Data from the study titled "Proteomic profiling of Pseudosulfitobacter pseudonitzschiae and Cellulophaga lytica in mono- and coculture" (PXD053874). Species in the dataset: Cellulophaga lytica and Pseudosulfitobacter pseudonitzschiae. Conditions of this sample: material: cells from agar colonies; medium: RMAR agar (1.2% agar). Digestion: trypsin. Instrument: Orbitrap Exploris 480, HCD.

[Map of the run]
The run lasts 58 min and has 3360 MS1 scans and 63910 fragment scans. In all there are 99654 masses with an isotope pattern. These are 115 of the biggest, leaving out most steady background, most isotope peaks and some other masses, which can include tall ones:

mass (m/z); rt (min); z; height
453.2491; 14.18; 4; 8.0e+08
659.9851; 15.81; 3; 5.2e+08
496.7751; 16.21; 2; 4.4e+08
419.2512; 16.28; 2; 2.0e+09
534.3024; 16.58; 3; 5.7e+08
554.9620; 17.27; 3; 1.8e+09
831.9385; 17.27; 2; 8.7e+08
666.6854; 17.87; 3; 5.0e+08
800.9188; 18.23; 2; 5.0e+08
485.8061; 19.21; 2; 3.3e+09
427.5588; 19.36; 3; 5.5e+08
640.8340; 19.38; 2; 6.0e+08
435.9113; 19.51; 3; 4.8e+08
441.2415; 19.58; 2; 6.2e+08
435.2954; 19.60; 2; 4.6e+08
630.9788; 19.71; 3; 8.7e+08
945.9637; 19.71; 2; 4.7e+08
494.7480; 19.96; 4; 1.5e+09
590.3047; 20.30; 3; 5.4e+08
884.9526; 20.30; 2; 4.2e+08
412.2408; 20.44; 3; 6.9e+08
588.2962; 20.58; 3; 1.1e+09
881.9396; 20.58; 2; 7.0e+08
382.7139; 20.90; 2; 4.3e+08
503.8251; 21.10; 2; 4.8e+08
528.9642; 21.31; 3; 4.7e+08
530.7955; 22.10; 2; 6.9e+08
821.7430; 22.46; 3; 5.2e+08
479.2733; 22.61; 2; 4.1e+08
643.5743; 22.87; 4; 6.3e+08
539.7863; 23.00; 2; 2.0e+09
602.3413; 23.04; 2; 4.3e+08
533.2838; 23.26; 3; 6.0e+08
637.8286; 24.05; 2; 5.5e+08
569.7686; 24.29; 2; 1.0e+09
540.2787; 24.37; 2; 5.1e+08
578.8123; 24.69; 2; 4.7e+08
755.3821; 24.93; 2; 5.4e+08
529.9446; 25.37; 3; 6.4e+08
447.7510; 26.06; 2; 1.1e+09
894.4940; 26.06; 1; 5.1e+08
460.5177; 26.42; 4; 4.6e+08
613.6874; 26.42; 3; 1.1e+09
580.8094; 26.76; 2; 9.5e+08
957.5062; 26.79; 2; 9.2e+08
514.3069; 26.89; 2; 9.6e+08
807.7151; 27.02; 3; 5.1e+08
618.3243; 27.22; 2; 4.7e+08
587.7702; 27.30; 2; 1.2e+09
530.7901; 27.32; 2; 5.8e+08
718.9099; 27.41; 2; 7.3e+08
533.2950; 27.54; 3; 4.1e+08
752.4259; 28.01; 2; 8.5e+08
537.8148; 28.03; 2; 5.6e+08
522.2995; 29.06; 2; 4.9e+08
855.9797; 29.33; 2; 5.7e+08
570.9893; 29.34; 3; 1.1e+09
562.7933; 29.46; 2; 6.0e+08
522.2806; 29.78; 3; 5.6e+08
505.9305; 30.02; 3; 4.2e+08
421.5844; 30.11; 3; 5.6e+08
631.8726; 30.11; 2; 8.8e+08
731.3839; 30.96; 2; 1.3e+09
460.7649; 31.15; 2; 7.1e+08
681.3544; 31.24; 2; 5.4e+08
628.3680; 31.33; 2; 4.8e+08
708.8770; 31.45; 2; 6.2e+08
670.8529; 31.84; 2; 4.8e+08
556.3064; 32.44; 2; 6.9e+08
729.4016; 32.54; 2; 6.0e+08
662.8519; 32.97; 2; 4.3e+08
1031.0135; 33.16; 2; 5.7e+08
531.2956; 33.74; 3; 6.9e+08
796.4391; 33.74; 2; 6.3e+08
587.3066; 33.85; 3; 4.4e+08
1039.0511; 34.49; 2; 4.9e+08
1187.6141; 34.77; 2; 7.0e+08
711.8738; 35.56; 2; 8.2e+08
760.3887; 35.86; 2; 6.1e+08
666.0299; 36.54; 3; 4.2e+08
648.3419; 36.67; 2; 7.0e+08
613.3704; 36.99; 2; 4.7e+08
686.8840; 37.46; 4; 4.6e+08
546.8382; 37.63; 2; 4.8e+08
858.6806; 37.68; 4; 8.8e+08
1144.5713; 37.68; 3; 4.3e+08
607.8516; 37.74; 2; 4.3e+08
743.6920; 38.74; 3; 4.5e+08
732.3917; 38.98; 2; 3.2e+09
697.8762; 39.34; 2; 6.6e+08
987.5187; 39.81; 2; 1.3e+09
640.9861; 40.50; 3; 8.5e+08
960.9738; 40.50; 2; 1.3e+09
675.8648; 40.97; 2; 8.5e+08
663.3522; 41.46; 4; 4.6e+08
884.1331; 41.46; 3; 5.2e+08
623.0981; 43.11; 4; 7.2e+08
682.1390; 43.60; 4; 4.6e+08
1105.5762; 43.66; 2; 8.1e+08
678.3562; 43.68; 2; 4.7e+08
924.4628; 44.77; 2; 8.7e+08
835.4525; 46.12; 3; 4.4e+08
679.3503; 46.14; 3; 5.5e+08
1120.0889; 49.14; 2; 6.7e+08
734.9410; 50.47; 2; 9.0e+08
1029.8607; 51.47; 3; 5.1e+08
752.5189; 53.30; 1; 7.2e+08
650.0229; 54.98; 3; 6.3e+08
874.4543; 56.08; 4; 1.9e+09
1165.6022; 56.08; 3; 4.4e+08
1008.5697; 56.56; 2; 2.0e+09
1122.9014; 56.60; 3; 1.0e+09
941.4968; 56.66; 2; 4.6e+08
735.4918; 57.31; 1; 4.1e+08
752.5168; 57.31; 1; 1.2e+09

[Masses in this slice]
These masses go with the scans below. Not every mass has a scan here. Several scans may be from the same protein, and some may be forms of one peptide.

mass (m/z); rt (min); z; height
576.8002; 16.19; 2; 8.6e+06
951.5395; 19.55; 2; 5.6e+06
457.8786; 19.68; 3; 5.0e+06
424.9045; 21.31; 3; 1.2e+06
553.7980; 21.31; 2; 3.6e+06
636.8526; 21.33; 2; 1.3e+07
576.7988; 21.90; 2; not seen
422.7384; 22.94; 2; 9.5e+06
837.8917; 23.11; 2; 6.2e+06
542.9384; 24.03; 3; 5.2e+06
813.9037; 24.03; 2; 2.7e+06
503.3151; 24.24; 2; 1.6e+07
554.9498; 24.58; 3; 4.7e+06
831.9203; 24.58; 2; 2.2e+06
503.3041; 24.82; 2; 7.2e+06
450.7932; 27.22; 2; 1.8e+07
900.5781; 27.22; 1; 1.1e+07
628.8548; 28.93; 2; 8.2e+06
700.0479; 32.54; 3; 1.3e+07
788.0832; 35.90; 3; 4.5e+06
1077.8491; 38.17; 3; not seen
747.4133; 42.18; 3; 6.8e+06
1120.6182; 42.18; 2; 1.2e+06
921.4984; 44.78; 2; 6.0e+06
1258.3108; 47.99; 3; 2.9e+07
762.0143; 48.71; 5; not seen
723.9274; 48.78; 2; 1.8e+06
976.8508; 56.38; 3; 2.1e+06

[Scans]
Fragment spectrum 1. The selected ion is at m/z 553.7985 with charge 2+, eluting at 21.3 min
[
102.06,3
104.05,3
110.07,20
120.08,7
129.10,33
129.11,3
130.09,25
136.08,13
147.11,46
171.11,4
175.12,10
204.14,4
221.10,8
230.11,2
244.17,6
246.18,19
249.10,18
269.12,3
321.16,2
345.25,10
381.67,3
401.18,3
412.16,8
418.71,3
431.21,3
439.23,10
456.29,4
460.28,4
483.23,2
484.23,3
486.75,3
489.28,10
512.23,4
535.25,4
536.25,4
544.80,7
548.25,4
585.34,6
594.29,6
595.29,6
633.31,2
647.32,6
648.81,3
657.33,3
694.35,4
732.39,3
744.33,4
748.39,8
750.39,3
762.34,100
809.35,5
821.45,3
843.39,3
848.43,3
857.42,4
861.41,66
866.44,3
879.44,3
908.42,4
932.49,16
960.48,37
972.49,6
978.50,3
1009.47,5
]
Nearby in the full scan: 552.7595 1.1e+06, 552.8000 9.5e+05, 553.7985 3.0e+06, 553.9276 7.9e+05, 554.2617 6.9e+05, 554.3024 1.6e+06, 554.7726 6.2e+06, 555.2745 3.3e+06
Matched peaks: 147.11 = y1 +K, 246.18 = y2 +V, 345.25 = y3 +V, 460.28 = y4 +D, 821.45 = y7 +DFV, 489.28 = y8(2+) +R, 401.18 = b3 +ERD, 548.25 = b4 +F, 647.32 = b5 +V, 762.34 = b6 +D, 381.67 = b6(2+), 861.41 = b7 +V, 431.21 = b7(2+), 960.48 = b8 +V, 129.10 = y1-H2O, 130.09 = y1-NH3, 269.12 = b2-NH3, 744.33 = b6-H2O, 843.39 = b7-H2O, 102.06 = a1, 932.49 = a8, 544.80 = precursor-H2O(2+), 120.08 = imm. F, 129.11 = imm. R
Best hit: ERDFVDVVK
Confidence: very strong

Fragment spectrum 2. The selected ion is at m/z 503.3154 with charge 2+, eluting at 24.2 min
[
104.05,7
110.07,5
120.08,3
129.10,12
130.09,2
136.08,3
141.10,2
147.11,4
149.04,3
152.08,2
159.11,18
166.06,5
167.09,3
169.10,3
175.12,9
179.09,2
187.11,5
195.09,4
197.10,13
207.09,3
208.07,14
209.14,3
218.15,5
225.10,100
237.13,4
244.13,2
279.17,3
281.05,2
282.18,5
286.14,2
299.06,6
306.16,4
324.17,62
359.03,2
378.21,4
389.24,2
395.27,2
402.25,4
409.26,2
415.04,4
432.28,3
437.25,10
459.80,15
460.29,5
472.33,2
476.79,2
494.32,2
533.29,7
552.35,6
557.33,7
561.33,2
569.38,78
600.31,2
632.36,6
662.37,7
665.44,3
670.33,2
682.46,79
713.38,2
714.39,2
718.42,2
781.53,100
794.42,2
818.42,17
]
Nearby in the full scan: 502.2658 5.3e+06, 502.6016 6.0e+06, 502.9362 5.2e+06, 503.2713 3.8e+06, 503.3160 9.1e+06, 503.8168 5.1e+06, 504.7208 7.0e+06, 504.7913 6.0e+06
Matched peaks: 175.12 = y1 +R, 472.33 = y4 +ALI, 569.38 = y5 +P, 682.46 = y6 +L, 781.53 = y7 +V, 459.80 = y8(2+) +H, 225.10 = b2 +SH, 324.17 = b3 +V, 437.25 = b4 +L, 718.42 = b7 +PAL, 552.35 = y5-NH3, 665.44 = y6-NH3, 207.09 = b2-H2O, 306.16 = b3-H2O, 197.10 = a2, 409.26 = a4, 141.10 = internal PA-CO, 169.10 = internal PA, 209.14 = internal HV-CO, 237.13 = internal HV, 282.18 = internal LPA, 395.27 = internal LPAL, 110.07 = imm. H
Best hit: SHVLPALIR
Confidence: very strong
Apparently also in the isolation window: LNKDELMTETLAK, 3+, precursor 502.60. Ions: 147.11 = y1, 218.15 = y2, 432.28 = y4, 561.33 = y5, 662.37 = y6, 713.38 = b6

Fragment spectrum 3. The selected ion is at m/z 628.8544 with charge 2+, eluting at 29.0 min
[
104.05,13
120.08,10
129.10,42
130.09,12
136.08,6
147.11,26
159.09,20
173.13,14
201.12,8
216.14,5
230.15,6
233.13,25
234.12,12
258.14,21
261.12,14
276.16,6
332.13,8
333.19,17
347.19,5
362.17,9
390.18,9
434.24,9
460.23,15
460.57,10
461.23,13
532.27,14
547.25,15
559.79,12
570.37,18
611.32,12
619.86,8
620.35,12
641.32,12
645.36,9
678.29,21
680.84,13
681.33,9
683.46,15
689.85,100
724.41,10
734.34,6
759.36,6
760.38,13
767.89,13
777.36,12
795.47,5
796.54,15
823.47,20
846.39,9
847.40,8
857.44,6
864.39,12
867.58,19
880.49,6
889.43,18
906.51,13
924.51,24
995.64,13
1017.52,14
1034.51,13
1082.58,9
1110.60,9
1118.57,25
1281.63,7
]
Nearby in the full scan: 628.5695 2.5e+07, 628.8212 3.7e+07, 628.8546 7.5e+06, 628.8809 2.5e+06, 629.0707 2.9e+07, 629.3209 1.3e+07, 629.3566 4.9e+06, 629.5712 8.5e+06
Matched peaks: 147.11 = y1 +K, 333.19 = y2 +W, 434.24 = y3 +T, 611.32 = b5, 724.41 = b6 +I, 823.47 = b7 +V, 924.51 = b8 +T, 1110.60 = b9 +W, 129.10 = y1-H2O, 130.09 = y1-NH3, 1082.58 = y9-H2O, 906.51 = b8-H2O, 795.47 = a7, 619.86 = precursor-H2O(2+), 159.09 = imm. W
Best hit: RPLEDIVTWK
Confidence: very strong
Apparently also in the isolation window: SKMEAMVSLGVPYTKEDIANAEK, 4+, precursor 628.57. Ions: 216.14 = b2, 276.16 = y2, 347.19 = y3, 532.27 = y5, 547.25 = b5, 645.36 = y6, 678.29 = b6, 760.38 = y7, 777.36 = b7, 889.43 = y8, 1017.52 = y9, 1034.51 = b10, 1118.57 = y10, 1281.63 = y11

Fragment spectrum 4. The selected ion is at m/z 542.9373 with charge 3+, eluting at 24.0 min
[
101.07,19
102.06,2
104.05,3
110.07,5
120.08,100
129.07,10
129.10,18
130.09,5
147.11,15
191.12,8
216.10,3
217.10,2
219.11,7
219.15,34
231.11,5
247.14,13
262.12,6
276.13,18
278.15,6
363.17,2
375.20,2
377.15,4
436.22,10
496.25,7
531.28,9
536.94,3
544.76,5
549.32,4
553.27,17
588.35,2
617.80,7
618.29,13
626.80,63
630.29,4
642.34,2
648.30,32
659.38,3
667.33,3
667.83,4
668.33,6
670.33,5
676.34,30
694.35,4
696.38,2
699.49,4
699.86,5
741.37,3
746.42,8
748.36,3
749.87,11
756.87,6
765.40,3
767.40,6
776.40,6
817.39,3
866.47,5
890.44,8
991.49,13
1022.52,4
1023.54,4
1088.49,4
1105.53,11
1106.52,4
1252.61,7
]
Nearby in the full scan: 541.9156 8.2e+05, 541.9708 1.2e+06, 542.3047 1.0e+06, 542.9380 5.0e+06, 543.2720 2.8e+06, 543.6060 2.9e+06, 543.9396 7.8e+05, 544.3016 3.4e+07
Matched peaks: 147.11 = y1 +K, 278.15 = y2 +M, 436.22 = y4 +GT, 648.30 = y6 +PD, 776.40 = y7 +K, 890.44 = y8 +N, 991.49 = y9 +T, 496.25 = y9(2+), 1105.53 = y10 +N, 553.27 = y10(2+), 1252.61 = y11 +F, 626.80 = y11(2+), 676.34 = y12(2+) +V, 749.87 = y13(2+) +F, 129.07 = b2 +GA, 276.13 = b3 +F, 375.20 = b4 +V, 129.10 = y1-H2O, 130.09 = y1-NH3, 630.29 = y6-H2O, 1088.49 = y10-NH3, 544.76 = y10-NH3(2+), 617.80 = y11-H2O(2+), 667.33 = y12-H2O(2+), 667.83 = y12-NH3(2+), 101.07 = a2, 536.94 = precursor-H2O(3+), 191.12 = internal AF-CO, 216.10 = internal NT, 219.11 = internal AF, 219.15 = internal FV-CO, 247.14 = internal FV, 262.12 = internal FN, 363.17 = internal FNT, 104.05 = imm. M, 120.08 = imm. F, 668.33 = y12-NH3(2+) iso1
Best hit: GAFVFNTNKPDGTMK
Confidence: very strong
Apparently also in the isolation window: HLNLAFSVSATSRPK, 3+, precursor 543.30. Ions: 549.32 = b5, 588.35 = y5, 659.38 = y6, 696.38 = b6, 746.42 = y7

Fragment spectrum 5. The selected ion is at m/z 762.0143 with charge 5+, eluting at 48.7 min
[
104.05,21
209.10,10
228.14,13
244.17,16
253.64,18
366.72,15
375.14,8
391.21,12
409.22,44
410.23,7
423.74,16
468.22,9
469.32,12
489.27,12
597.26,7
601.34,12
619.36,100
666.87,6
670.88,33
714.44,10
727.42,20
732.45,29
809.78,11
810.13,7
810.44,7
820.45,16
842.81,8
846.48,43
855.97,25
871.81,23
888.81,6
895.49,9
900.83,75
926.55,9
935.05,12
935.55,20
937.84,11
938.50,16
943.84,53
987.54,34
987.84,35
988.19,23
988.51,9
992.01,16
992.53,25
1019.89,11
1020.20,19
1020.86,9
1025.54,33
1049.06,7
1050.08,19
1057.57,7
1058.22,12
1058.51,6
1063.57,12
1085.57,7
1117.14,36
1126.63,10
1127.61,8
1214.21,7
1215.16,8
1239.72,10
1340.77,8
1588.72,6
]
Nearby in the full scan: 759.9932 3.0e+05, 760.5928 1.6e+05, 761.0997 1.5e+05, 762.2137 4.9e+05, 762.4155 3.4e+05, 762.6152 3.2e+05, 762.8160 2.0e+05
Matched peaks: 244.17 = y2 +PK, 469.32 = y4 +PK, 926.55 = y8, 1126.63 = y10 +AE, 1239.72 = y11 +L, 1340.77 = y12 +T, 670.88 = y12(2+), 727.42 = y13(2+) +I, 820.45 = y15(2+) +DA, 855.97 = y16(2+) +A, 1117.14 = y21(2+), 809.78 = y23(3+) +GH, 842.81 = y24(3+) +V, 871.81 = y25(3+) +S, 900.83 = y26(3+) +S, 943.84 = y27(3+) +E, 987.54 = y28(3+) +M, 1025.54 = y29(3+) +N, 209.10 = b2 +HA, 409.22 = b4 +TV, 253.64 = b5(2+) +P, 619.36 = b6 +I, 732.45 = b7 +L, 366.72 = b7(2+), 846.48 = b8 +N, 423.74 = b8(2+), 489.27 = b9(2+) +M, 992.01 = b19(2+), 391.21 = b4-H2O, 601.34 = b6-H2O, 714.44 = b7-H2O, 228.14 = internal LN, 375.14 = internal NME, 104.05 = imm. M
Best hit: HATVPILNMESSVGHPLQALADAITLAENNTKPKPK
Confidence: very strong

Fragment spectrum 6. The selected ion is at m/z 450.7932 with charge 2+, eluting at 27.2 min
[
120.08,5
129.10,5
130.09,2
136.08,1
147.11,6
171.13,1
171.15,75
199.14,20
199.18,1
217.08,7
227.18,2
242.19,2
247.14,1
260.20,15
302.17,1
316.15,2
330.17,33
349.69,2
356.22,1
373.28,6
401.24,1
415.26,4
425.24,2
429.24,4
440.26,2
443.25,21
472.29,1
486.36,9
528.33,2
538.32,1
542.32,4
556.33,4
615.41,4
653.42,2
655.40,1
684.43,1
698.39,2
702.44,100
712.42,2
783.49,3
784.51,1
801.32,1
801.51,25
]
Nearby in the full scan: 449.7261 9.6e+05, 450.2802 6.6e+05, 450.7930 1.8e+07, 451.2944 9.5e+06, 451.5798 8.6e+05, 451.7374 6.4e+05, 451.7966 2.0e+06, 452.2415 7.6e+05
Matched peaks: 147.11 = y1 +K, 260.20 = y2 +L, 373.28 = y3 +I, 486.36 = y4 +L, 615.41 = y5 +E, 702.44 = y6 +S, 801.51 = y7 +V, 199.14 = b2 +VV, 129.10 = y1-H2O, 130.09 = y1-NH3, 242.19 = y2-H2O, 684.43 = y6-H2O, 783.49 = y7-H2O, 171.15 = a2, 199.18 = internal LI-CO, 217.08 = internal SE, 227.18 = internal LI, 316.15 = internal VSE, 330.17 = internal SEL, 356.22 = internal ELI, 429.24 = internal VSEL, 443.25 = internal SELI
Best hit: VVSELILK
Confidence: very strong

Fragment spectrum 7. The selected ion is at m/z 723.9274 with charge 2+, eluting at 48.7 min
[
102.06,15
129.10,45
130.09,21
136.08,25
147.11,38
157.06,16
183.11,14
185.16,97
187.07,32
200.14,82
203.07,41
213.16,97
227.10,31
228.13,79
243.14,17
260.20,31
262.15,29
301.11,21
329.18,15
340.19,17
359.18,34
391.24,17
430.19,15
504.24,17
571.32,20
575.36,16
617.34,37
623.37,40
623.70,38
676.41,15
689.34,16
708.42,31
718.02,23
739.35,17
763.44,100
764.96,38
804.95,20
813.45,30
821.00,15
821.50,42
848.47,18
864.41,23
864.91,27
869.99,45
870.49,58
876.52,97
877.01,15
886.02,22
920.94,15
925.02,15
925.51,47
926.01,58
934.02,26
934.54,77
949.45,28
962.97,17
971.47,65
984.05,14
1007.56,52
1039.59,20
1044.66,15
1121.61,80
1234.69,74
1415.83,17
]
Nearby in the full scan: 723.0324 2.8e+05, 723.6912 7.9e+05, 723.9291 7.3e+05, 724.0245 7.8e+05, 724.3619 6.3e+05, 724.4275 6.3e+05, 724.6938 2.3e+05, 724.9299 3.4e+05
Matched peaks: 147.11 = y1 +K, 260.20 = y2 +I, 391.24 = y3 +M, 575.36 = y5 +AL, 676.41 = y6 +T, 763.44 = y7 +S, 876.52 = y8 +I, 1007.56 = y9 +M, 1121.61 = y10 +N, 1234.69 = y11 +L, 213.16 = b2 +LV, 571.32 = b5 +LNM, 129.10 = y1-H2O, 130.09 = y1-NH3, 925.51 = b9-H2O, 1039.59 = b10-NH3, 185.16 = a2, 359.18 = internal LNM
Best hit: LVLNMISTALMIK
Confidence: very strong

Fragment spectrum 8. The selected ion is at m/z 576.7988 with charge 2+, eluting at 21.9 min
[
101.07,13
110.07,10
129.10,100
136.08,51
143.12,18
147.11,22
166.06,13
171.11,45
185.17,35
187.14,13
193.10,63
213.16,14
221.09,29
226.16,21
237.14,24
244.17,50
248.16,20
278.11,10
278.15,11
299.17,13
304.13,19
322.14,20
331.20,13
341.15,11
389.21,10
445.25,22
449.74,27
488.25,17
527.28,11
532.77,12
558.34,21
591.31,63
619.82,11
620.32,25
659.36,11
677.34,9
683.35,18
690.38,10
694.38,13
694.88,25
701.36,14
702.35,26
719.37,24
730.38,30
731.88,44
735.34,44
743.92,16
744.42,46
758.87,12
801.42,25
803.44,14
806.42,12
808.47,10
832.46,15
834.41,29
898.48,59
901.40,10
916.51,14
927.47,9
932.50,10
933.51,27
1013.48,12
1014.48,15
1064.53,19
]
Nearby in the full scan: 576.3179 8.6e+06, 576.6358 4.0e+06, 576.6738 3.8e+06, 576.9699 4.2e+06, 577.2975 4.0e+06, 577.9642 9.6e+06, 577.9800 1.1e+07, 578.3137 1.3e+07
Matched peaks: 147.11 = y1 +K, 248.16 = y2 +T, 690.38 = y6, 932.50 = y8 +EL, 221.09 = b2 +GY, 129.10 = y1-H2O, 193.10 = a2, 322.14 = a3, 136.08 = imm. Y
Best hit: GYELNTNITK
Confidence: weak
Apparently also in the isolation window: GYTIQPYSPK, 2+, precursor 577.30. Ions: 244.17 = y2, 331.20 = y3, 591.31 = y5, 719.37 = y6, 832.46 = y7, 933.51 = y8

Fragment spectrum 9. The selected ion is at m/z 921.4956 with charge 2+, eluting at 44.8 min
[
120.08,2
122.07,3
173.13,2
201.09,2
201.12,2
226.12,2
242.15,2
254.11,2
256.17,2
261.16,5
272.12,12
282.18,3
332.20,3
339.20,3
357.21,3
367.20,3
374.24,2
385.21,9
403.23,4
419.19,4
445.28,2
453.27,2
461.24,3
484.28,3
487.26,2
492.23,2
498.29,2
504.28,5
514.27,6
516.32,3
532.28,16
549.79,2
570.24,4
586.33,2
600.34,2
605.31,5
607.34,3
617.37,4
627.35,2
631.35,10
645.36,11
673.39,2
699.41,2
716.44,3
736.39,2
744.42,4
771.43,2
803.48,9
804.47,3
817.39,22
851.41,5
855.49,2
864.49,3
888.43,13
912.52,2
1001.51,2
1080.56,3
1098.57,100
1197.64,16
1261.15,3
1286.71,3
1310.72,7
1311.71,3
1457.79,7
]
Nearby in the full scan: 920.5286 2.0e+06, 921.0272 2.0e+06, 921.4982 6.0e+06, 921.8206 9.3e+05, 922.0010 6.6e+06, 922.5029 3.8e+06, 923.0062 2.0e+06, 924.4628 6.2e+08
Matched peaks: 492.23 = y4, 605.31 = y5 +I, 817.39 = y7 +PD, 888.43 = y8 +A, 1001.51 = y9 +I, 1098.57 = y10 +P, 549.79 = y10(2+), 1197.64 = y11 +V, 1310.72 = y12 +L, 1457.79 = y13 +F, 201.09 = b2 +EA, 272.12 = b3 +A, 385.21 = b4 +I, 532.28 = b5 +F, 645.36 = b6 +L, 744.42 = b7 +V, 1080.56 = y10-H2O, 254.11 = b3-H2O, 367.20 = b4-H2O, 514.27 = b5-H2O, 627.35 = b6-H2O, 357.21 = a4, 504.28 = a5, 617.37 = a6, 716.44 = a7, 256.17 = internal AAI, 261.16 = internal IF, 282.18 = internal PIA, 332.20 = internal AIF, 374.24 = internal IFL, 403.23 = internal AAIF, 445.28 = internal AIFL, 570.24 = internal PDIED, 120.08 = imm. F
Best hit: EAAIFLVPIAPDIEDTK
Confidence: strong

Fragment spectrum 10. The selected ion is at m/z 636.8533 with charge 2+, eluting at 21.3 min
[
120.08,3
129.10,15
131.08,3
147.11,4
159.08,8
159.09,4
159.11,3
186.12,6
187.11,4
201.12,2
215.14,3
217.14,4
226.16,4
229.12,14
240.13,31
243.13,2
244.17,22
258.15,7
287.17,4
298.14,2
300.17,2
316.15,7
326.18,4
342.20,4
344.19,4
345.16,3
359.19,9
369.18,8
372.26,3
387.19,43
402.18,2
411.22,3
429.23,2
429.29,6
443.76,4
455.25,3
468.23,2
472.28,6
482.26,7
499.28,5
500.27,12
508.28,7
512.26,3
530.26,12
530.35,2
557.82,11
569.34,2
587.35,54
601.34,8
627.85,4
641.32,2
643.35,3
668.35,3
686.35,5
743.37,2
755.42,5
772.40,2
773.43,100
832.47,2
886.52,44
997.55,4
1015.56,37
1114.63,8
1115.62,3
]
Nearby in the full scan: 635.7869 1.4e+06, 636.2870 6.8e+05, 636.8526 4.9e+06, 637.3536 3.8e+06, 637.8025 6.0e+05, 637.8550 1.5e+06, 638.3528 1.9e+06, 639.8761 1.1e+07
Matched peaks: 147.11 = y1 +K, 244.17 = y2 +P, 372.26 = y3 +K, 587.35 = y6 +GTG, 773.43 = y7 +W, 886.52 = y8 +I, 443.76 = y8(2+), 1015.56 = y9 +E, 508.28 = y9(2+), 1114.63 = y10 +V, 557.82 = y10(2+), 601.34 = y11(2+) +S, 159.08 = b2 +AS, 258.15 = b3 +V, 387.19 = b4 +E, 500.27 = b5 +I, 686.35 = b6 +W, 743.37 = b7 +G, 129.10 = y1-H2O, 226.16 = y2-H2O, 569.34 = y6-H2O, 755.42 = y7-H2O, 997.55 = y9-H2O, 499.28 = y9-H2O(2+), 240.13 = b3-H2O, 369.18 = b4-H2O, 482.26 = b5-H2O, 668.35 = b6-H2O, 131.08 = a2, 359.19 = a4, 472.28 = a5, 627.85 = precursor-H2O(2+), 186.12 = internal GK, 187.11 = internal SV, 201.12 = internal VE-CO, 215.14 = internal EI-CO, 229.12 = internal VE, 243.13 = internal EI, 287.17 = internal TGK, 298.14 = internal SVE-H2O, 300.17 = internal IW, 316.15 = internal SVE, 342.20 = internal VEI, 344.19 = internal GTGK, 345.16 = internal WGT, 402.18 = internal WGTG, 159.09 = imm. W
Best hit: ASVEIWGTGKPK
Confidence: very strong

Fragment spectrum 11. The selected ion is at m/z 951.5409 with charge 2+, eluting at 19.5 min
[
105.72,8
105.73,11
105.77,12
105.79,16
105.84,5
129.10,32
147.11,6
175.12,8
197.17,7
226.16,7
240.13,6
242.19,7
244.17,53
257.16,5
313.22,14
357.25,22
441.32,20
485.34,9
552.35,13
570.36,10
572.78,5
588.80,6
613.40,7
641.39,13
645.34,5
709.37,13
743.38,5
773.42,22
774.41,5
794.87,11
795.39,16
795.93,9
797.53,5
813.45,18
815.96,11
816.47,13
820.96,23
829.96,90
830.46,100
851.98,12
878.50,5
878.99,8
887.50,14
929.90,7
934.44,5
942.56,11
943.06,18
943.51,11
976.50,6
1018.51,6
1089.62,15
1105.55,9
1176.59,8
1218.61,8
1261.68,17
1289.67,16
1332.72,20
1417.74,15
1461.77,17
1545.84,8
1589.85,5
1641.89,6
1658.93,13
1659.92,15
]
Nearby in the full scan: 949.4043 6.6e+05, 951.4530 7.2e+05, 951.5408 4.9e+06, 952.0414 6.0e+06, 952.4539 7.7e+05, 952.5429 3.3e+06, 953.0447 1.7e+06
Matched peaks: 175.12 = y1 +R, 1261.68 = y13, 1332.72 = y14 +A, 1589.85 = y17 +ISG, 851.98 = y18(2+) +I, 887.50 = y19(2+) +A, 313.22 = b3 +KAI, 570.36 = b6 +ISG, 641.39 = b7 +A, 878.50 = y19-H2O(2+), 878.99 = y19-NH3(2+), 552.35 = b6-H2O, 613.40 = a7
Best hit: KAIISGAGIAGLAAAYELGR
Confidence: moderate

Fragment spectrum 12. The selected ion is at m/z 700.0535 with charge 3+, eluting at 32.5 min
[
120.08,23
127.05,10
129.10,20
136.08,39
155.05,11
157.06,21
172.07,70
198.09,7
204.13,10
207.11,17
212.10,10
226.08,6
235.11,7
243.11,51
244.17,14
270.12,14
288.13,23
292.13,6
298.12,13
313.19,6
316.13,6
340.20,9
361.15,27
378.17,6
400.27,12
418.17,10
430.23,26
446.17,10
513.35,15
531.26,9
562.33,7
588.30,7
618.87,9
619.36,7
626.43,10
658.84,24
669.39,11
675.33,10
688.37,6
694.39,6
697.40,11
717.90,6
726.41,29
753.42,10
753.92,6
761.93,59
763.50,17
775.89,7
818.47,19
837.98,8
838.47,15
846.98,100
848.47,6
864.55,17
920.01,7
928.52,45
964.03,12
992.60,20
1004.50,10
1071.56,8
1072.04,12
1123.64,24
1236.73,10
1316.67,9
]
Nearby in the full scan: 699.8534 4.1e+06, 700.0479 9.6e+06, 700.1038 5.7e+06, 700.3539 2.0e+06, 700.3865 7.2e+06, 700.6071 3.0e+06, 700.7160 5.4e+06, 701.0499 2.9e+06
Matched peaks: 244.17 = y2 +PK, 400.27 = y3 +R, 513.35 = y4 +L, 626.43 = y5 +I, 763.50 = y6 +H, 864.55 = y7 +T, 992.60 = y8 +Q, 1123.64 = y9 +M, 562.33 = y9(2+), 1236.73 = y10 +L, 618.87 = y10(2+), 669.39 = y11(2+) +T, 726.41 = y12(2+) +N, 761.93 = y13(2+) +A, 818.47 = y14(2+) +L, 846.98 = y15(2+) +G, 928.52 = y16(2+) +Y, 964.03 = y17(2+) +A, 172.07 = b2 +GN, 243.11 = b3 +A, 129.10 = y1-H2O, 717.90 = y12-NH3(2+), 753.42 = y13-NH3(2+), 837.98 = y15-H2O(2+), 838.47 = y15-NH3(2+), 920.01 = y16-NH3(2+), 155.05 = b2-NH3, 226.08 = b3-NH3, 446.17 = b5-NH3, 207.11 = internal AY-CO, 235.11 = internal AY, 292.13 = internal AYG, 136.08 = imm. Y
Best hit: GNAYGLANTLMQTHILRPK
Confidence: strong
Apparently also in the isolation window: EWPNKPLFYASFPSKTDISSAPEGK, 4+, precursor 699.85. Ions: 204.13 = y2, 316.13 = b2, 430.23 = y4, 588.30 = y6, 675.33 = y7, 1004.50 = y10, 1316.67 = y13

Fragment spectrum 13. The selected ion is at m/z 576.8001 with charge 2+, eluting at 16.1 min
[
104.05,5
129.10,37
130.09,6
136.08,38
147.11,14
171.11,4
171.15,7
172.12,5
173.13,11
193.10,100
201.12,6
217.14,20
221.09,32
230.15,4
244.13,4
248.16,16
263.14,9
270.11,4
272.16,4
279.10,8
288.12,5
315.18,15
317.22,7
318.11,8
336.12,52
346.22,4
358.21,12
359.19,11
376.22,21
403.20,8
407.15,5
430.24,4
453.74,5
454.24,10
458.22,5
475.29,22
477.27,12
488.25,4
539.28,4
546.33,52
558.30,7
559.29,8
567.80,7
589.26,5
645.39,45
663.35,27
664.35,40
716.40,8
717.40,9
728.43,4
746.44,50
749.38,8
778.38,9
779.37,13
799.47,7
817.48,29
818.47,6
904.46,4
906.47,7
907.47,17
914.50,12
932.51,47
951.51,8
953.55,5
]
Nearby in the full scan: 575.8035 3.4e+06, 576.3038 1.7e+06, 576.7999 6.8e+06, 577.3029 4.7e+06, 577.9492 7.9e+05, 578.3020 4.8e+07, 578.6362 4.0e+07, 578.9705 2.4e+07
Matched peaks: 147.11 = y1 +K, 248.16 = y2 +T, 475.29 = y4 +NI, 932.51 = y8, 221.09 = b2 +GY, 129.10 = y1-H2O, 130.09 = y1-NH3, 230.15 = y2-H2O, 914.50 = y8-H2O, 539.28 = y9-H2O(2+), 193.10 = a2, 567.80 = precursor-H2O(2+), 458.22 = internal ELNT, 136.08 = imm. Y
Best hit: GYELNTNITK
Confidence: moderate

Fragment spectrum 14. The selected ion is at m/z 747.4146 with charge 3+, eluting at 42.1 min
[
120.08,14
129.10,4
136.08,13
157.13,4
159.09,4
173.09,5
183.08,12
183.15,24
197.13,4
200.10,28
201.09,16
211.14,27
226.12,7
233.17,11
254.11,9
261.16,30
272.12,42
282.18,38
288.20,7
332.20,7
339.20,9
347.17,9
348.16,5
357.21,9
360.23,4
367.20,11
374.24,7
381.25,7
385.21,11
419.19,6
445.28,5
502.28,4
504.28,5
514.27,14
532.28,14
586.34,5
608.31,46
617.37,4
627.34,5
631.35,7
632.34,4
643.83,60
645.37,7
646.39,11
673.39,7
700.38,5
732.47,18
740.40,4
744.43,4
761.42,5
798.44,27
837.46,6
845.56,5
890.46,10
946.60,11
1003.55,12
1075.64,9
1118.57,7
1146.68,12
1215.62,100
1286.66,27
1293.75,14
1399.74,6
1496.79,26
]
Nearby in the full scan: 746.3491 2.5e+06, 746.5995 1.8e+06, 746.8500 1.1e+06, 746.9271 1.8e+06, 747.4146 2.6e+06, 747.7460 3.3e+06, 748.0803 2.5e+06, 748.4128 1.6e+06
Compared with scan 9, this peptide measures about 398.25 Da heavier. Shared peaks include that scan's b2, b3, b4, b5, b6 and b7. Moved by the same mass: that scan's y4 to 890.46 (y7 here), y5 to 1003.55 (y8 here), y7 to 1215.62 (y10 here), y8 to 1286.66 (y11 here), y9 to 1399.74 (y12 here).
Matched peaks: 288.20 = y2 +LR, 646.39 = y5 +TKE, 761.42 = y6 +D, 890.46 = y7 +E, 1003.55 = y8 +I, 502.28 = y8(2+), 1118.57 = y9 +D, 1215.62 = y10 +P, 608.31 = y10(2+), 1286.66 = y11 +A, 643.83 = y11(2+), 1399.74 = y12 +I, 700.38 = y12(2+), 1496.79 = y13 +P, 798.44 = y14(2+) +V, 201.09 = b2 +EA, 272.12 = b3 +A, 385.21 = b4 +I, 532.28 = b5 +F, 645.37 = b6 +L, 744.43 = b7 +V, 183.08 = b2-H2O, 254.11 = b3-H2O, 367.20 = b4-H2O, 514.27 = b5-H2O, 173.09 = a2, 357.21 = a4, 504.28 = a5, 617.37 = a6, 183.15 = internal PI-CO, 197.13 = internal VP, 211.14 = internal PI, 233.17 = internal IF-CO, 261.16 = internal IF, 282.18 = internal PIA, 332.20 = internal AIF, 360.23 = internal FLV, 374.24 = internal IFL, 381.25 = internal VPIA, 445.28 = internal AIFL, 120.08 = imm. F
Best hit: EAAIFLVPIAPDIEDTKELR
Confidence: very strong
Apparently also in the isolation window: AQFAETLPVYLLK, 2+, precursor 746.93. Ions: 200.10 = b2, 347.17 = b3, 732.47 = y6, 845.56 = y7, 946.60 = y8, 1075.64 = y9, 1146.68 = y10, 1293.75 = y11

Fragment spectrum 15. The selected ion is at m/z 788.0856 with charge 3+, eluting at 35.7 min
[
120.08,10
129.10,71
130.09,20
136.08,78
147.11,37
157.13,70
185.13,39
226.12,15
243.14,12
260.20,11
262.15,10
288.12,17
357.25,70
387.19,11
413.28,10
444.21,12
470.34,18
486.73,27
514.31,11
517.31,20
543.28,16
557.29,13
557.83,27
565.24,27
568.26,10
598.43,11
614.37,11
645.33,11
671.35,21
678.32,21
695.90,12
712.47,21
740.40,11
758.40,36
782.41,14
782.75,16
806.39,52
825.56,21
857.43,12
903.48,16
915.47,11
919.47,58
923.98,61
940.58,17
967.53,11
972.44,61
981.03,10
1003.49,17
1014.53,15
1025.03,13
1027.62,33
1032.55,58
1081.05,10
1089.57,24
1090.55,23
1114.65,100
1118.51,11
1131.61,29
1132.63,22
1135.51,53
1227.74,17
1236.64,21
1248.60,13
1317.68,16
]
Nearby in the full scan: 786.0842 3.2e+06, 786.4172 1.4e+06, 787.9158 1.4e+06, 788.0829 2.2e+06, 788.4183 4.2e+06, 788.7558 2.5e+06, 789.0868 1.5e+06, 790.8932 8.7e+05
Matched peaks: 147.11 = y1 +K, 260.20 = y2 +I, 357.25 = y3 +P, 470.34 = y4 +L, 598.43 = y5 +K, 712.47 = y6 +N, 825.56 = y7 +L, 413.28 = y7(2+), 940.58 = y8 +D, 1027.62 = y9 +S, 514.31 = y9(2+), 1114.65 = y10 +S, 557.83 = y10(2+), 1227.74 = y11 +I, 614.37 = y11(2+), 695.90 = y12(2+) +Y, 903.48 = y15(2+) +NWD, 967.53 = y16(2+) +K, 1025.03 = y17(2+) +D, 1089.57 = y18(2+) +E, 185.13 = b2 +AL, 557.29 = b5 +EDK, 857.43 = b7 +NW, 972.44 = b8 +D, 486.73 = b8(2+), 1135.51 = b9 +Y, 568.26 = b9(2+), 1248.60 = b10 +I, 1003.49 = b17(2+), 129.10 = y1-H2O, 130.09 = y1-NH3, 1081.05 = y18-NH3(2+), 157.13 = a2, 782.41 = precursor-NH3(3+), 243.14 = internal KN, 136.08 = imm. Y
Best hit: ALEDKNWDYISSDLNKLPIK
Confidence: very strong

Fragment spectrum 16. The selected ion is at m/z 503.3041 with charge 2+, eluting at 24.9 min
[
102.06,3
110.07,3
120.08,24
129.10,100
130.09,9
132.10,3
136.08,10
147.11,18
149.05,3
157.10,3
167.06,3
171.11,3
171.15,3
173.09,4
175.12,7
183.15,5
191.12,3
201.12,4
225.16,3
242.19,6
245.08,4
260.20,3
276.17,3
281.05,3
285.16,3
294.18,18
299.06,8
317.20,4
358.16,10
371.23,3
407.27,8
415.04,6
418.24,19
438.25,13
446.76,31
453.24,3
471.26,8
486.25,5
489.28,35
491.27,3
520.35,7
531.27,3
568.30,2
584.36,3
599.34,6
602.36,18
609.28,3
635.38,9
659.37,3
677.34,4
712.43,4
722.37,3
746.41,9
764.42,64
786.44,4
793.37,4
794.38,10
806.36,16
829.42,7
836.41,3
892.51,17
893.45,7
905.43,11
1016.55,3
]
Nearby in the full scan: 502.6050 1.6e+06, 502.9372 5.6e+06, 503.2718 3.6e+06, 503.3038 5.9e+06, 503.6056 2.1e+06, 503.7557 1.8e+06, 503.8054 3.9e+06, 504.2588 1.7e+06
Matched peaks: 147.11 = y1 +K, 294.18 = y2 +F, 407.27 = y3 +L, 520.35 = y4 +I, 635.38 = y5 +D, 764.42 = y6 +E, 892.51 = y7 +K, 446.76 = y7(2+), 242.19 = b2 +LK, 371.23 = b3 +E, 486.25 = b4 +D, 599.34 = b5 +I, 712.43 = b6 +L, 129.10 = y1-H2O, 130.09 = y1-NH3, 276.17 = y2-H2O, 746.41 = y6-H2O, 438.25 = y7-NH3(2+), 225.16 = b2-NH3, 245.08 = internal ED, 358.16 = internal EDI, 102.06 = imm. E, 120.08 = imm. F
Best hit: LKEDILFK
Confidence: very strong
Apparently also in the isolation window: AGFSKADEVLATAAR, 3+, precursor 502.94. Ions: 175.12 = y1, 418.24 = y4, 489.28 = y5, 602.36 = y6, 806.36 = b8, 905.43 = b9

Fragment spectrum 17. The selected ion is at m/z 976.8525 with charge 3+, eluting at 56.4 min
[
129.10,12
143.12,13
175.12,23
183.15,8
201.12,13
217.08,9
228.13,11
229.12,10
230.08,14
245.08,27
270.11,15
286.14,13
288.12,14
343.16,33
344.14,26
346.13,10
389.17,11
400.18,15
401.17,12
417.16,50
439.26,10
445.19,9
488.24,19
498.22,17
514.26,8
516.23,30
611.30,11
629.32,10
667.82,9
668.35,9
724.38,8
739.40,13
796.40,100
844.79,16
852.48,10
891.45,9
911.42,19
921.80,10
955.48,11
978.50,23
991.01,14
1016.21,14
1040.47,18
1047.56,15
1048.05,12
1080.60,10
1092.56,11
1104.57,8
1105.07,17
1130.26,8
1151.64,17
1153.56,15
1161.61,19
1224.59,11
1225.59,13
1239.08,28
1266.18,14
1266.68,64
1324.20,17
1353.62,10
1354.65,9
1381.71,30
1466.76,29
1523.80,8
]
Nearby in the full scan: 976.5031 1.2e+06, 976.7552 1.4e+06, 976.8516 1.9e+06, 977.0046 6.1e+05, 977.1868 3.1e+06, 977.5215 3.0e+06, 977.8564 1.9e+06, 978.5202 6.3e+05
Matched peaks: 739.40 = y7, 852.48 = y8 +I, 1080.60 = y10 +DL, 1151.64 = y11 +A, 129.10 = y1-H2O, 667.82 = b13-H2O(2+)
Best hit: NTHINIGTGEDISIAQLADLIATTVGYK
Confidence: weak

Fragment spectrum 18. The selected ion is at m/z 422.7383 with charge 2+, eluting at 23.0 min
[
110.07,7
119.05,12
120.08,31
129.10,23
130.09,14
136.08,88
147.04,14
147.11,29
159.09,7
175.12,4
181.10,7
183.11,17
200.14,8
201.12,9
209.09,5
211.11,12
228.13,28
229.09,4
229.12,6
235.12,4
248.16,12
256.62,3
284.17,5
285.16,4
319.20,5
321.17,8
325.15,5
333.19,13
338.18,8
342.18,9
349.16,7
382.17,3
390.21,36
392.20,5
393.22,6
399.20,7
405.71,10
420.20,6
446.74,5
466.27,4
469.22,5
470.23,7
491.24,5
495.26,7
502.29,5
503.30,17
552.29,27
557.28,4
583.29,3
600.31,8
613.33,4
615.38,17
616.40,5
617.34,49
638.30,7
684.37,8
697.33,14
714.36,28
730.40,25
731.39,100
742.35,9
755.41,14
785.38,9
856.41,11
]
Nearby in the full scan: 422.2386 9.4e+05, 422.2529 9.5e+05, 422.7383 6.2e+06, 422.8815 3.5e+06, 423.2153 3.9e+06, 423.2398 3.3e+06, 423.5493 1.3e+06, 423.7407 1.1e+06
Matched peaks: 147.11 = y1 +K, 333.19 = y2 +W, 390.21 = y3 +G, 503.30 = y4 +L, 617.34 = y5 +N, 731.39 = y6 +N, 228.13 = b2 +LN, 342.18 = b3 +N, 129.10 = y1-H2O, 130.09 = y1-NH3, 600.31 = y5-NH3, 714.36 = y6-NH3, 211.11 = b2-NH3, 325.15 = b3-NH3, 200.14 = a2, 229.09 = internal NN, 285.16 = internal NLG, 399.20 = internal NNLG, 159.09 = imm. W
Best hit: LNNLGWK
Confidence: very strong

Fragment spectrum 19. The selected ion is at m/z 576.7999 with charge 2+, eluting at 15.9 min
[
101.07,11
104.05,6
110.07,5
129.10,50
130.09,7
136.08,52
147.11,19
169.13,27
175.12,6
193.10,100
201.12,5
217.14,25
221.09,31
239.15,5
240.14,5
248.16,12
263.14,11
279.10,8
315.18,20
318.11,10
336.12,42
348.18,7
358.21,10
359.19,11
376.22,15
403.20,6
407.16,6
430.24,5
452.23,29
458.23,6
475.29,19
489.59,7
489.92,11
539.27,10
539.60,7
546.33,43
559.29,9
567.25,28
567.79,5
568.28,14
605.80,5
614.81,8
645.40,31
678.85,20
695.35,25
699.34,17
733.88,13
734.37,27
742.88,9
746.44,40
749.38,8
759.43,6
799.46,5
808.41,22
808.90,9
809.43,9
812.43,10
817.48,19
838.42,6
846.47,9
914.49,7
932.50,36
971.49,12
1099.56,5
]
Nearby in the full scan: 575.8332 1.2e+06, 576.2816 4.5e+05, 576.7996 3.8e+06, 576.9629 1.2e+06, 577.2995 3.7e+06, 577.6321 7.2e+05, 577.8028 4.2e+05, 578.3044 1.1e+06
Matched peaks: 147.11 = y1 +K, 248.16 = y2 +T, 475.29 = y4 +NI, 932.50 = y8, 221.09 = b2 +GY, 129.10 = y1-H2O, 130.09 = y1-NH3, 914.49 = y8-H2O, 193.10 = a2, 458.23 = internal ELNT, 136.08 = imm. Y
Best hit: GYELNTNITK
Confidence: moderate

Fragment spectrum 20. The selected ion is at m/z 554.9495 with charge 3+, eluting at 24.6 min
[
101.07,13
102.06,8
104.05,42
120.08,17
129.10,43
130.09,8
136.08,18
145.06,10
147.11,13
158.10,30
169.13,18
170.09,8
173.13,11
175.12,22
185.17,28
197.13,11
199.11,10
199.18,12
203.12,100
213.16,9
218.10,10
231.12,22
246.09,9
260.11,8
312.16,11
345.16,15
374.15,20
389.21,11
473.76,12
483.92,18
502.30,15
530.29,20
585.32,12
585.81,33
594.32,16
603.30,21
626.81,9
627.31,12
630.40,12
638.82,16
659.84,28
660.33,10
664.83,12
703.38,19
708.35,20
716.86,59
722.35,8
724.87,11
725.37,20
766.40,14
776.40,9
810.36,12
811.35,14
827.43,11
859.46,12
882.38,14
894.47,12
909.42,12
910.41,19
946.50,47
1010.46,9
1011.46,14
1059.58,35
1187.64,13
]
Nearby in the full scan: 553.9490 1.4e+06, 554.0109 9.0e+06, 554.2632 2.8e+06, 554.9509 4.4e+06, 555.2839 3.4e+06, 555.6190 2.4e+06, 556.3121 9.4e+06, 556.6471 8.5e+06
Matched peaks: 175.12 = y1 +R, 389.21 = y3 +VD, 502.30 = y4 +L, 630.40 = y5 +K, 859.46 = y7 +ND, 946.50 = y8 +S, 473.76 = y8(2+), 1059.58 = y9 +L, 530.29 = y9(2+), 1187.64 = y10 +Q, 594.32 = y10(2+), 659.84 = y11(2+) +M, 716.86 = y12(2+) +N, 766.40 = y13(2+) +V, 231.12 = b2 +MV, 345.16 = b3 +N, 585.32 = y10-H2O(2+), 585.81 = y10-NH3(2+), 708.35 = y12-NH3(2+), 203.12 = a2, 185.17 = internal LV-CO, 213.16 = internal LV, 218.10 = internal NM-CO, 246.09 = internal NM, 260.11 = internal MQ, 374.15 = internal NMQ, 101.07 = imm. Q, 104.05 = imm. M
Best hit: MVNMQLSNDKLVDR
Confidence: very strong

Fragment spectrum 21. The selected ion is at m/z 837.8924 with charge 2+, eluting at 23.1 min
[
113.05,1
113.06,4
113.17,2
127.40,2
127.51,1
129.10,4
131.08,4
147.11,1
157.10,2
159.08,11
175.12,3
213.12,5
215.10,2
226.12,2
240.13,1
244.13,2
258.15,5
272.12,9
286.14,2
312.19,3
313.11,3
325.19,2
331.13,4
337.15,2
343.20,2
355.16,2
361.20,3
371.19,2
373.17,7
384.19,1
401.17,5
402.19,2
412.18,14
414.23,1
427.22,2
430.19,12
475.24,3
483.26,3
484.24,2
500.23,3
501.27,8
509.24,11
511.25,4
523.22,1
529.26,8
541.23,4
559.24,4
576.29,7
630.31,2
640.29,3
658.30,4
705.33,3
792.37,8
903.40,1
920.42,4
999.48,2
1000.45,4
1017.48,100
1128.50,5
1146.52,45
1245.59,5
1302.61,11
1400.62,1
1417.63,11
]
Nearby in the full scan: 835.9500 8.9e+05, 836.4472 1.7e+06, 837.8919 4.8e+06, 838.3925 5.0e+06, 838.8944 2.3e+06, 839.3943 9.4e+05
Matched peaks: 175.12 = y1 +R, 920.42 = y7, 1017.48 = y8 +P, 509.24 = y8(2+), 1245.59 = y10 +ID, 1302.61 = y11 +G, 373.17 = b4, 430.19 = b5 +G, 658.30 = b7 +ID, 903.40 = y7-NH3, 999.48 = y8-H2O, 1000.45 = y8-NH3, 500.23 = y8-H2O(2+), 355.16 = b4-H2O, 412.18 = b5-H2O, 640.29 = b7-H2O, 630.31 = a7, 272.12 = internal EAA, 286.14 = internal GID
Best hit: TEAAGIDPEWDAMLR
Confidence: moderate

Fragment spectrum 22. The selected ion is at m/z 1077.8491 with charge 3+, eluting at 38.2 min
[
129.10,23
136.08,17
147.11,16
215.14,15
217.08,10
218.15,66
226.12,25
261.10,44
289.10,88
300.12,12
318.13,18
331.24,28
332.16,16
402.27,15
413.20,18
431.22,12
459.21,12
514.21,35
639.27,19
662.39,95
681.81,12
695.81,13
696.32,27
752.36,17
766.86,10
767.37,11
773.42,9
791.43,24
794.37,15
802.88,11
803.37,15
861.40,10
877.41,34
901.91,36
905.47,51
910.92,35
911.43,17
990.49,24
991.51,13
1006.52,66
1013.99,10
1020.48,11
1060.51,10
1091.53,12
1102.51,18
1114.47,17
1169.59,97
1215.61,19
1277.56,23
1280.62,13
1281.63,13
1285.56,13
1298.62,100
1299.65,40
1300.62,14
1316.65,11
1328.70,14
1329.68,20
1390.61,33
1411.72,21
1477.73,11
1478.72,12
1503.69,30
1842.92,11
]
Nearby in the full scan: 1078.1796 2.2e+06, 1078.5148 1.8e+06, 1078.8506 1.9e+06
Matched peaks: 147.11 = y1 +K, 218.15 = y2 +A, 331.24 = y3 +I, 402.27 = y4 +A, 662.39 = y6 +PY, 791.43 = y7 +E, 905.47 = y8 +N, 1006.52 = y9 +T, 1169.59 = y10 +Y, 1298.62 = y11 +E, 1411.72 = y12 +L, 289.10 = b2 +NC[+71.0371], 514.21 = b4 +PQ, 1114.47 = b9, 639.27 = b10(2+) +Y, 1390.61 = b11 +L, 695.81 = b11(2+), 1503.69 = b12 +L, 752.36 = b12(2+), 802.88 = b13(2+) +T, 910.92 = b15(2+) +DT, 1285.56 = b21(2+), 129.10 = y1-H2O, 773.42 = y7-H2O, 1280.62 = y11-H2O, 794.37 = b13-NH3(2+), 901.91 = b15-H2O(2+), 261.10 = a2, 215.14 = internal LT, 217.08 = internal TD, 226.12 = internal PQ, 300.12 = internal TDT-H2O, 318.13 = internal TDT, 332.16 = internal PYA, 431.22 = internal LTDT, 459.21 = internal DTLE, 136.08 = imm. Y, 1281.63 = y11-H2O iso1
Best hit: NC[+71.0371]PQPMKEDYLLTDTLEYTNEPYAIAK
Confidence: strong

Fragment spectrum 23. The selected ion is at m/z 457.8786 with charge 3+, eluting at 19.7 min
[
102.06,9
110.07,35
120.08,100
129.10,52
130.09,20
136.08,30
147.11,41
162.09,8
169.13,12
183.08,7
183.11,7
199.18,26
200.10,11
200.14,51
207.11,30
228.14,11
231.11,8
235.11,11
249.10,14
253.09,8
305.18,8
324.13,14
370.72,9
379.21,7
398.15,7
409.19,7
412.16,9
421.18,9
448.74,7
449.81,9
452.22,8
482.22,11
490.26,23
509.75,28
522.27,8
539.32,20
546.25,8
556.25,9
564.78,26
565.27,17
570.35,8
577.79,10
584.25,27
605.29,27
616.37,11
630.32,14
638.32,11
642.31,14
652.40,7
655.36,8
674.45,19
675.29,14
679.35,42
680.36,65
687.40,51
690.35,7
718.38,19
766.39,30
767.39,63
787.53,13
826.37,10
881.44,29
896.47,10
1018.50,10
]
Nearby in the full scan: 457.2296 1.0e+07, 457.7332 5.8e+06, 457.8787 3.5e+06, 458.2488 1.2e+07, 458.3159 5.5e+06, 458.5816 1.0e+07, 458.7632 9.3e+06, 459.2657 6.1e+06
Matched peaks: 147.11 = y1 +K, 409.19 = y3 +MM, 546.25 = y4 +H, 675.29 = y5 +E, 253.09 = b2 +HN[Deamidated], 324.13 = b3 +A, 421.18 = b4 +P, 584.25 = b5 +Y, 826.37 = b7 +IE, 482.22 = b8(2+) +H, 129.10 = y1-H2O, 130.09 = y1-NH3, 556.25 = a5, 102.06 = imm. E, 110.07 = imm. H, 136.08 = imm. Y
Best hit: HN[Deamidated]APYIEHMMK
Confidence: very strong

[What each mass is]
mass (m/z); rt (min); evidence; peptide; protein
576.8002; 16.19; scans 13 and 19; GYELNTNITK (uncertain); argF', if the peptide is right
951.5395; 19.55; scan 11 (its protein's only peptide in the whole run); KAIISGAGIAGLAAAYELGR (uncertain); FAD-dependent monooxygenase (A0A9Q2P321), if the peptide is right (rests on one peptide)
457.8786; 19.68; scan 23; HN[Deamidated]APYIEHMMK; Nitroreductase (F0RBN2)
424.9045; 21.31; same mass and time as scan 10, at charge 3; ASVEIWGTGKPK; fcl
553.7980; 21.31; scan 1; ERDFVDVVK; fcl
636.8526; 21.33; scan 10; ASVEIWGTGKPK; fcl
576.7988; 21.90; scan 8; GYELNTNITK (uncertain); argF', if the peptide is right
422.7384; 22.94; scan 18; LNNLGWK; fcl
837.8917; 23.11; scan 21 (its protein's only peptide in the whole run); TEAAGIDPEWDAMLR (uncertain); Aldolase (A0A073J4X3), if the peptide is right (rests on one peptide)
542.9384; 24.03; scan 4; GAFVFNTNKPDGTMK; fcl
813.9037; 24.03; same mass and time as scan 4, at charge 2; GAFVFNTNKPDGTMK; fcl
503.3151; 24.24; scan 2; SHVLPALIR; fcl
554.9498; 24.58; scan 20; MVNMQLSNDKLVDR; murQ
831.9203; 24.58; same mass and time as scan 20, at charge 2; MVNMQLSNDKLVDR; murQ
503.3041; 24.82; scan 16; LKEDILFK; Phytoene desaturase (F0R9H1)
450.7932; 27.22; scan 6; VVSELILK; Phytoene desaturase (F0R9H1)
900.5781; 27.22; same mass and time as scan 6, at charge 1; VVSELILK; Phytoene desaturase (F0R9H1)
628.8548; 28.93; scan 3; RPLEDIVTWK; Nitroreductase (F0RBN2)
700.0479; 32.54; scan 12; GNAYGLANTLMQTHILRPK; Phytoene desaturase (F0R9H1)
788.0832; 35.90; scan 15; ALEDKNWDYISSDLNKLPIK; fcl
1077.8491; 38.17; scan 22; NC[+71.0371]PQPMKEDYLLTDTLEYTNEPYAIAK; fcl
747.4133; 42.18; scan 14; EAAIFLVPIAPDIEDTKELR; Phytoene desaturase (F0R9H1)
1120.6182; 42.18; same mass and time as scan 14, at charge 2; EAAIFLVPIAPDIEDTKELR; Phytoene desaturase (F0R9H1)
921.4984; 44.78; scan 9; EAAIFLVPIAPDIEDTK; Phytoene desaturase (F0R9H1)
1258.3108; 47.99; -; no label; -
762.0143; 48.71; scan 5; HATVPILNMESSVGHPLQALADAITLAENNTKPKPK; argF'
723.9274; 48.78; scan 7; LVLNMISTALMIK; murQ
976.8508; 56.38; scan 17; NTHINIGTGEDISIAQLADLIATTVGYK (uncertain); fcl, if the peptide is right

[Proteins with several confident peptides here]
- Scans 1, 2, 4, 10, 15, 18 and 22: 7 peptides of GDP-L-fucose synthase (fcl, F0R9U2). These scans cover residues 115-141, 179-187, 194-213, 240-251, 270-278, 313-327 and 335-341 of its 361 residues. Scan 17 may belong here too.
- Scans 3 and 23: 2 peptides of Nitroreductase (Celly_2865, F0RBN2). These scans cover residues 98-108 and 215-224 of its 224 residues.
- Scans 6, 9, 12, 14 and 16: 5 peptides of Phytoene desaturase (Celly_0458, F0R9H1). These scans cover residues 365-384, 403-410, 427-445 and 476-483 of its 486 residues.
- Scans 7 and 20: 2 peptides of N-acetylmuramic acid 6-phosphate etherase (murQ, F0RH36). These scans cover residues 202-214 and 223-236 of its 271 residues.